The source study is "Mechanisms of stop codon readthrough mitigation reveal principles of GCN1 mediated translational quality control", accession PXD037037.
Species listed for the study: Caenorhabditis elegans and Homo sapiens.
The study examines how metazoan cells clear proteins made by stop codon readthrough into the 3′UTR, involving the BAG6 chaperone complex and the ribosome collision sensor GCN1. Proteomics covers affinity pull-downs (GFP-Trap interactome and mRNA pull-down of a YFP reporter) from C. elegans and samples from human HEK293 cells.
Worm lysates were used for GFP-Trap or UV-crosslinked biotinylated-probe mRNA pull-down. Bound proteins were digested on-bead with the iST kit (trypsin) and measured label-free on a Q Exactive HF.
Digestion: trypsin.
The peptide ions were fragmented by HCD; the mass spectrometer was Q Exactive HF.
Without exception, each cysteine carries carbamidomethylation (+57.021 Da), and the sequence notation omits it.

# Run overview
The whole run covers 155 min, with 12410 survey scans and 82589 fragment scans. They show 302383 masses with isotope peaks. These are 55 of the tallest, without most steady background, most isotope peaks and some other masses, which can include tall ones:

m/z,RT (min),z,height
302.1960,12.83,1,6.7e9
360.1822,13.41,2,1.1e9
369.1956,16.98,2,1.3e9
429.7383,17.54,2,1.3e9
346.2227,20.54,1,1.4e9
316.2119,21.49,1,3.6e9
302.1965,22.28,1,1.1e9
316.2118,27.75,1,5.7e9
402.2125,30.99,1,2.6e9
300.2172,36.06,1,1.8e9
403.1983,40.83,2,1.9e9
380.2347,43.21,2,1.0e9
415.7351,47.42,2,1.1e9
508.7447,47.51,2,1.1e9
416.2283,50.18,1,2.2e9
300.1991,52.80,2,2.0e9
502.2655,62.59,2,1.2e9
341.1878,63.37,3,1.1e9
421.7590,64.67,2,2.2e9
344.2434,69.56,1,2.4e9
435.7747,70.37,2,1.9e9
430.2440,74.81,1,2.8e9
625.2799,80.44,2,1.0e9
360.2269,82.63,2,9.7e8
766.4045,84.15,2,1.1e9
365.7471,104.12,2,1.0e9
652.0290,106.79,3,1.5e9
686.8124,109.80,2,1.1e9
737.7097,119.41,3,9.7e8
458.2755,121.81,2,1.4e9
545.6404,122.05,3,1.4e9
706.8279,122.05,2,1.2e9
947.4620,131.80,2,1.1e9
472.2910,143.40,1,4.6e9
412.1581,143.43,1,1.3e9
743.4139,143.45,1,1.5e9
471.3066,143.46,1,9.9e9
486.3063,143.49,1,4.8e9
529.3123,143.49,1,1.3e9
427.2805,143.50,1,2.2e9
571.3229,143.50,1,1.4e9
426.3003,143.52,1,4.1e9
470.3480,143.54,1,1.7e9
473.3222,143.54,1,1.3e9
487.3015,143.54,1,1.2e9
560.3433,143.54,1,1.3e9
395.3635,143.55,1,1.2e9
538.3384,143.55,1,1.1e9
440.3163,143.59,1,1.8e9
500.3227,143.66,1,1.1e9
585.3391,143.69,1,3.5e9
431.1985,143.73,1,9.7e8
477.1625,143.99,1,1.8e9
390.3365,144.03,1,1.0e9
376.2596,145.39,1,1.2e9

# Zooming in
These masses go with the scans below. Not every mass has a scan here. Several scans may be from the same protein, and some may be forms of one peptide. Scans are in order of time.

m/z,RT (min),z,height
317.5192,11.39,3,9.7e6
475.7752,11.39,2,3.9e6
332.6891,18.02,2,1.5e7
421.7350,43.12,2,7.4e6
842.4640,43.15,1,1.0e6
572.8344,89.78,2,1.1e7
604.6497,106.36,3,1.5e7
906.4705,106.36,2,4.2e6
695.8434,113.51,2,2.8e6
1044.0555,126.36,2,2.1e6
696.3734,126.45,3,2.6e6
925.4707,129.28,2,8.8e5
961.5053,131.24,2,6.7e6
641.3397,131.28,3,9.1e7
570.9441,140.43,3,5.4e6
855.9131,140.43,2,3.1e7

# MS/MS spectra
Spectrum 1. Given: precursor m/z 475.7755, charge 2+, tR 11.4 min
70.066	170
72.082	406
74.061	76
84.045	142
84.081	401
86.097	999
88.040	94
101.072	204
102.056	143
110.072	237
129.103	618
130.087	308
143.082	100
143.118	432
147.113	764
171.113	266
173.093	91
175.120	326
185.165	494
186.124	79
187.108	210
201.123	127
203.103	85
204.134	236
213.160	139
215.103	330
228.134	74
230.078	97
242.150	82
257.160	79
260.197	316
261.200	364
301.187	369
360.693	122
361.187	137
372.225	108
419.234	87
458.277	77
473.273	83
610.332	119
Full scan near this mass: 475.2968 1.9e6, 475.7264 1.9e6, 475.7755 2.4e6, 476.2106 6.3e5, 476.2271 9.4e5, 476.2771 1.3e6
Peptide: IVQHTAPGK (confidence 99%)
Source protein: Probable manganese-transporting ATPase catp-8 (catp-8, P90747)
Assignments:
147.113 y1
204.134 y2
301.187 y3
372.225 y4
473.273 y5
610.332 y6
419.234 y8^2
213.160 b2
129.103 y1-H2O
130.087 y1-NH3
186.124 y2-H2O
187.108 y2-NH3
228.134 y5-H2O^2
360.693 y7-H2O^2
361.187 y7-NH3^2
185.165 a2
173.093 internal TA
70.066 P immonium
72.082 V immonium
74.061 T immonium
84.045 Q-NH3 immonium
84.081 K-NH3 immonium
86.097 L/I immonium
101.072 Q immonium
110.072 H immonium

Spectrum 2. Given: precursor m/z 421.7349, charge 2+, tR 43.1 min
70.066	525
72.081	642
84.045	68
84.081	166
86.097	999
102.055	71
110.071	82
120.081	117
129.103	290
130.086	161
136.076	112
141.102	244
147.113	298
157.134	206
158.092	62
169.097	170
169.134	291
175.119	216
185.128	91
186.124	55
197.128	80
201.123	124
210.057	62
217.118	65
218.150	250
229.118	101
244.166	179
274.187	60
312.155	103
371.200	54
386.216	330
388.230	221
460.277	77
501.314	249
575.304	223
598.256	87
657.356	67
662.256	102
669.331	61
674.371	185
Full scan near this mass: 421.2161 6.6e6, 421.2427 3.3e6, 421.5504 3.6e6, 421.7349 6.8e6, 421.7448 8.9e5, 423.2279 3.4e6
Peptide: APVDLEAK (confidence 99%)
Source protein: Probable manganese-transporting ATPase catp-8 (catp-8, P90747)
Assignments:
147.113 y1
218.150 y2
460.277 y4
575.304 y5
674.371 y6
386.216 y7^2
169.097 b2
129.103 y1-H2O
130.086 y1-NH3
201.123 y2-NH3
141.102 a2
169.134 internal PV-CO
197.128 internal PV
229.118 internal DL
312.155 internal PVD
70.066 P immonium
72.081 V immonium
84.045 E-H2O immonium
84.081 K-NH3 immonium
86.097 L/I immonium
102.055 E immonium

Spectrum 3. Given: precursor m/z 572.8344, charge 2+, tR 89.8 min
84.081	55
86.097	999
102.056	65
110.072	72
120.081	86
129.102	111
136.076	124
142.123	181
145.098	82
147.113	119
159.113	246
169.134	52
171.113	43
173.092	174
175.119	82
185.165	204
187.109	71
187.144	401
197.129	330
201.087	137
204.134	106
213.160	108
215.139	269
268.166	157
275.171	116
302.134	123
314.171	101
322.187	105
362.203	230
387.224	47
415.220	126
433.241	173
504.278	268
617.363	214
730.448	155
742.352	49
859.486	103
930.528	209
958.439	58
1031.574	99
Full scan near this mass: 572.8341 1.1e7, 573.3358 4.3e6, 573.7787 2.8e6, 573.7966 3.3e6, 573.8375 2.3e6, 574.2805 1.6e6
Peptide: ITAELLAASAGK (confidence 99%)
Source protein: D-3-phosphoglycerate dehydrogenase (phdh-1, O17626)
Assignments:
147.113 y1
204.134 y2
275.171 y3
362.203 y4
433.241 y5
504.278 y6
617.363 y7
730.448 y8
859.486 y9
930.528 y10
1031.574 y11
215.139 b2
415.220 b4
129.102 y1-H2O
187.109 y2-NH3
197.129 b2-H2O
268.166 b3-H2O
187.144 a2
387.224 a4
145.098 internal TA-CO
173.092 internal TA
201.087 internal AE
302.134 internal TAE
314.171 internal AEL
84.081 K-NH3 immonium
86.097 L/I immonium
102.056 E immonium

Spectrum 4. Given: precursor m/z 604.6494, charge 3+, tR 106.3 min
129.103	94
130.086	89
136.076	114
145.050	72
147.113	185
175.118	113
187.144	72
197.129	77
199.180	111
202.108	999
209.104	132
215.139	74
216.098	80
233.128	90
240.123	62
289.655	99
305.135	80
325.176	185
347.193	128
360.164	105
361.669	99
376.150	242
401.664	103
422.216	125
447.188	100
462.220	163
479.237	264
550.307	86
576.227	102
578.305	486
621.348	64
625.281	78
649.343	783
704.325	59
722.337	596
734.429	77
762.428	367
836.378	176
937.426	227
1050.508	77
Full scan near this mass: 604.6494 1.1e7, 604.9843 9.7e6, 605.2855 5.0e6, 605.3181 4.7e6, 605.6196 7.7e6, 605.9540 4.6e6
Peptide: HANVGVALLTNPYDAEK (confidence 99%)
Source protein: Probable manganese-transporting ATPase catp-8 (catp-8, P90747)
Assignments:
147.113 y1
347.193 y3
462.220 y4
625.281 y5
722.337 y6
361.669 y6^2
836.378 y7
937.426 y8
1050.508 y9
209.104 b2
422.216 b4
479.237 b5
240.123 b5^2
578.305 b6
289.655 b6^2
649.343 b7
325.176 b7^2
762.428 b8
129.103 y1-H2O
130.086 y1-NH3
704.325 y6-H2O
305.135 b3-H2O
550.307 a6
621.348 a7
734.429 a8
187.144 internal LT-CO
197.129 internal LT-H2O
215.139 internal LT
216.098 internal TN
376.150 internal PYD
447.188 internal PYDA
576.227 internal PYDAE
136.076 Y immonium

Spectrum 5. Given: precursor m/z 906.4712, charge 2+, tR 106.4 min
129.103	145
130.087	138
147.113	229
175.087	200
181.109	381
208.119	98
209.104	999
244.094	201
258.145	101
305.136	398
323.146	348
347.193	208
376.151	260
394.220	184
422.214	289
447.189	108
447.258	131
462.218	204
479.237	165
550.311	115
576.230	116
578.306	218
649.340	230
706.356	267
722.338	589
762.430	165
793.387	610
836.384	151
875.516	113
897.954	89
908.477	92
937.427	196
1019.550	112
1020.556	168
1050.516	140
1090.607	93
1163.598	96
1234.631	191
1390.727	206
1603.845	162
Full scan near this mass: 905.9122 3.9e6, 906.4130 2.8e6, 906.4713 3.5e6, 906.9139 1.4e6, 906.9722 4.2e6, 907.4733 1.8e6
The same neutral mass as scan 4, at another charge and at about the same time. Shared peaks include that scan's b8, y1, y3, y4, y6, y7, y8 and y9.
Peptide: HANVGVALLTNPYDAEK (confidence 99%)
Source protein: Probable manganese-transporting ATPase catp-8 (catp-8, P90747)
Assignments:
147.113 y1
347.193 y3
462.218 y4
722.338 y6
836.384 y7
937.427 y8
1050.516 y9
1163.598 y10
1234.631 y11
1390.727 y13
1603.845 y15
209.104 b2
323.146 b3
422.214 b4
479.237 b5
578.306 b6
649.340 b7
762.430 b8
875.516 b9
1090.607 b11
129.103 y1-H2O
130.087 y1-NH3
258.145 y2-H2O
305.136 b3-H2O
181.109 a2
394.220 a4
550.311 a6
897.954 p-NH3^2
376.151 internal PYD
447.189 internal PYDA
576.230 internal PYDAE

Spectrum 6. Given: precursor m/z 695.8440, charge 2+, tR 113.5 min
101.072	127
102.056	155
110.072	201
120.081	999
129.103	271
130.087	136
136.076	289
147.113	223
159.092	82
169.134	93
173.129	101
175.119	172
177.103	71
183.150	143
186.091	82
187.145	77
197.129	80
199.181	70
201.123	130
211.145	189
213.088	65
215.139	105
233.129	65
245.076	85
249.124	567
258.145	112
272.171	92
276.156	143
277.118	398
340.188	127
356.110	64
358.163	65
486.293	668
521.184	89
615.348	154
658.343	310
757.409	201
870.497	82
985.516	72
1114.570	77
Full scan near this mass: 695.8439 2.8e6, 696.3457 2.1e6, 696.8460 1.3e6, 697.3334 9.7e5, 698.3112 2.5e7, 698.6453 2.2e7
Peptide: FEEDLVGDPLEK (confidence 99%)
Source protein: Probable manganese-transporting ATPase catp-8 (catp-8, P90747)
Assignments:
147.113 y1
276.156 y2
486.293 y4
658.343 y6
757.409 y7
870.497 y8
985.516 y9
1114.570 y10
277.118 b2
521.184 b4
129.103 y1-H2O
130.087 y1-NH3
258.145 y2-H2O
249.124 a2
183.150 internal PL-CO
211.145 internal PL
213.088 internal DP
245.076 internal ED
340.188 internal PLE
358.163 internal EDL
102.056 E immonium
120.081 F immonium

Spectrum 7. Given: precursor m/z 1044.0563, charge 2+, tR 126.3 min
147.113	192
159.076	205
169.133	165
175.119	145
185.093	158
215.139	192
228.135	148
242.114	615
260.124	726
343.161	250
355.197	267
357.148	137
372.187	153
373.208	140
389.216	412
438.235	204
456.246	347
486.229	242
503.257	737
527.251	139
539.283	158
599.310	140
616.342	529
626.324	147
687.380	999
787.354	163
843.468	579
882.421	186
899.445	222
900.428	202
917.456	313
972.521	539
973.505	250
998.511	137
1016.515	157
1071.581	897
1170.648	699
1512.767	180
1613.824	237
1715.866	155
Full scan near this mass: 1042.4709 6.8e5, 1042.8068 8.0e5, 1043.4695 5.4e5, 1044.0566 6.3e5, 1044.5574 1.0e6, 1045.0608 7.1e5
Peptide: TGTLTTDNLVVEGVALNNQK (confidence 99%)
Source protein: Probable manganese-transporting ATPase catp-8 (catp-8, P90747)
Assignments:
147.113 y1
389.216 y3
503.257 y4
616.342 y5
687.380 y6
843.468 y8
972.521 y9
1071.581 y10
1170.648 y11
159.076 b2
260.124 b3
373.208 b4
917.456 b9
1016.515 b10
372.187 y3-NH3
486.229 y4-NH3
599.310 y5-NH3
242.114 b3-H2O
355.197 b4-H2O
456.246 b5-H2O
787.354 b8-NH3
899.445 b9-H2O
900.428 b9-NH3
998.511 b10-H2O
215.139 internal TL
228.135 internal NL
343.161 internal DNL

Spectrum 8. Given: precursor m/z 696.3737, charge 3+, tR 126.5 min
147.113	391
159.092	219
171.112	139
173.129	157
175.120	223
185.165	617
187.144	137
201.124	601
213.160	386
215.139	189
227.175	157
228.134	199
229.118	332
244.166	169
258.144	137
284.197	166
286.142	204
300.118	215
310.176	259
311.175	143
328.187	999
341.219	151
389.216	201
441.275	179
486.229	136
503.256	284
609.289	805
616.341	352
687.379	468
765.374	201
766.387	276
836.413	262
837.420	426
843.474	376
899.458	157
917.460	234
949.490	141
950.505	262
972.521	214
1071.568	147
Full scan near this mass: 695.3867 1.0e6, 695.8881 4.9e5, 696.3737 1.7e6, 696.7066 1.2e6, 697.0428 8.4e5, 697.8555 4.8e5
Same neutral mass as scan 7, at another charge and at about the same time. The peaks in common include that scan's y1, y3, y4, y5, y6, y8, y9 and y10.
Peptide: TGTLTTDNLVVEGVALNNQK (confidence 90%)
Source protein: Probable manganese-transporting ATPase catp-8 (catp-8, P90747)
Assignments:
147.113 y1
389.216 y3
503.256 y4
616.341 y5
687.379 y6
843.474 y8
972.521 y9
1071.568 y10
917.460 b9
258.144 y2-NH3
486.229 y4-NH3
899.458 b9-H2O
228.134 internal GVA
284.197 internal VAL
286.142 internal VEG
341.219 internal GVAL
Another precursor seems to contribute: LVDIIAGVPSDYK/2 at m/z 695.39, with b2 213.160, y2 310.176, b3 328.187, b4 441.275, y5 609.289, y7 765.374, y8 836.413

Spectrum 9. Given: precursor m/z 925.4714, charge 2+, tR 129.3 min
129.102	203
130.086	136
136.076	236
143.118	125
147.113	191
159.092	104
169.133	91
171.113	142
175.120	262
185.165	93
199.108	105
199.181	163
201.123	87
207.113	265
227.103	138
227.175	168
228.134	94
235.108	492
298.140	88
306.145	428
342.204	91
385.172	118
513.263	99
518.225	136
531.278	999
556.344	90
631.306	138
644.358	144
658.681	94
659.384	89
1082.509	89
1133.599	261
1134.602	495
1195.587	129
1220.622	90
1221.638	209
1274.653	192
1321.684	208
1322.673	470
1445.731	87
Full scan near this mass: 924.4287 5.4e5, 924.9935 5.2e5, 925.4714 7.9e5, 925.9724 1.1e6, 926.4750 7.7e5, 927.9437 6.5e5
Peptide: SFAVGNPEYQLIPTGEK (confidence 90%)
Source protein: Adenosine 3'-phospho 5'-phosphosulfate transporter 1 (pst-1, Q8MXJ9)
Assignments:
147.113 y1
531.278 y5
644.358 y6
1274.653 y11
1445.731 y13
235.108 b2
306.145 b3
129.102 y1-H2O
130.086 y1-NH3
513.263 y5-H2O
207.113 a2
143.118 internal AV-CO
171.113 internal AV
199.108 internal PT
199.181 internal LI-CO
227.103 internal PE
227.175 internal LI
228.134 internal AVG
385.172 internal PTGE
518.225 internal PEYQ
631.306 internal PEYQL
136.076 Y immonium

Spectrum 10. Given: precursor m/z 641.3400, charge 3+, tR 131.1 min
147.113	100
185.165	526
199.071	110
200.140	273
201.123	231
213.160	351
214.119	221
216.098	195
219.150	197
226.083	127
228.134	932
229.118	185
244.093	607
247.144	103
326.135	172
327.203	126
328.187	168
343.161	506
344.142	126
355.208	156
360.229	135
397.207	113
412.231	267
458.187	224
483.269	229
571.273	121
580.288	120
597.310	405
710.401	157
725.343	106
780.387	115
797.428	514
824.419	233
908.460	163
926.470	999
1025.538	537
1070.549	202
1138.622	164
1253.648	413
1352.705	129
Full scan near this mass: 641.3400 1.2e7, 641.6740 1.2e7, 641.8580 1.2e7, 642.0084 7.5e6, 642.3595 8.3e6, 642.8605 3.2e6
Peptide: GGIVNEVDLVESLNAGHAK (confidence 99%)
Source protein: D-3-phosphoglycerate dehydrogenase (phdh-1, O17626)
Assignments:
147.113 y1
355.208 y3
412.231 y4
483.269 y5
597.310 y6
710.401 y7
797.428 y8
926.470 y9
1025.538 y10
1138.622 y11
1253.648 y12
228.134 b3
327.203 b4
201.123 y2-NH3
580.288 y6-NH3
908.460 y9-H2O
200.140 a3
214.119 internal VN
216.098 internal NE-CO
226.083 internal NE-H2O
229.118 internal EV
244.093 internal NE
328.187 internal VDL
343.161 internal VNE
458.187 internal NEVD
Another precursor seems to contribute: IVFVVDSAAFSK/2 at m/z 641.86, with b2 213.160, b3 360.229, y7 725.343, y8 824.419, y10 1070.549

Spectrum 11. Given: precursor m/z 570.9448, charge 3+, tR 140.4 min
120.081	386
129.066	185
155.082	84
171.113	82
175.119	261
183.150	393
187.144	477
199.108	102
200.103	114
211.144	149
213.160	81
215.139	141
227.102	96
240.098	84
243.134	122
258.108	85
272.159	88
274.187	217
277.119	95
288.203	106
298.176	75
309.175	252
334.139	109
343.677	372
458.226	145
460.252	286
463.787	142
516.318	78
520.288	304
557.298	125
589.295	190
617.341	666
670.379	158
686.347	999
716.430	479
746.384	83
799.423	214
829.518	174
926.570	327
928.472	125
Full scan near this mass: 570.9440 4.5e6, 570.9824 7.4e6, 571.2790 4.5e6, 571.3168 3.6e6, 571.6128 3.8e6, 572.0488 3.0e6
Peptide: GAAFDVFEQEPPTFR (confidence 90%)
Source protein: D-3-phosphoglycerate dehydrogenase (phdh-1, O17626)
Assignments:
175.119 y1
520.288 y4
617.341 y5
309.175 y5^2
746.384 y6
129.066 b2
200.103 b3
334.139 internal AFD
120.081 F immonium
Another precursor seems to contribute: LGESAIVIELPEGEVR/3 at m/z 570.98, with b2 171.113, y2 274.187, b5 458.226, y4 460.252, y5 589.295, b7 670.379, y6 686.347, y8 928.472

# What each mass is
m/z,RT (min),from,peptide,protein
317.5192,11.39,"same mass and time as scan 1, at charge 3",IVQHTAPGK,catp-8
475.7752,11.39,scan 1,IVQHTAPGK,catp-8
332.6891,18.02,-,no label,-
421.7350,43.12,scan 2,APVDLEAK,catp-8
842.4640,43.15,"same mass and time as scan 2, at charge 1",APVDLEAK,catp-8
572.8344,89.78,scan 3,ITAELLAASAGK,phdh-1
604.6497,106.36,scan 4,HANVGVALLTNPYDAEK,catp-8
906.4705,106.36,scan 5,HANVGVALLTNPYDAEK,catp-8
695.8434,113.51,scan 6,FEEDLVGDPLEK,catp-8
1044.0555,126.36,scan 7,TGTLTTDNLVVEGVALNNQK,catp-8
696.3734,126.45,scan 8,TGTLTTDNLVVEGVALNNQK,catp-8
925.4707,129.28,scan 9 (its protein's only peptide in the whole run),SFAVGNPEYQLIPTGEK,pst-1 (rests on one peptide)
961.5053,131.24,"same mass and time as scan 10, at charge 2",GGIVNEVDLVESLNAGHAK,phdh-1
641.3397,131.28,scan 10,GGIVNEVDLVESLNAGHAK,phdh-1
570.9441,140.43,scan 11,GAAFDVFEQEPPTFR,phdh-1
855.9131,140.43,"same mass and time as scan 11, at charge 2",GAAFDVFEQEPPTFR,phdh-1

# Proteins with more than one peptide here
- Scans 1, 2, 4, 5, 6, 7 and 8: 5 peptides of Probable manganese-transporting ATPase catp-8 (catp-8, P90747). These scans cover residues 339-347, 485-504, 531-542, 832-848 and 1065-1072 of its 1178 residues.
- Scans 3, 10 and 11: 3 peptides of D-3-phosphoglycerate dehydrogenase (phdh-1, O17626). These scans cover residues 58-69 and 237-270 of its 322 residues.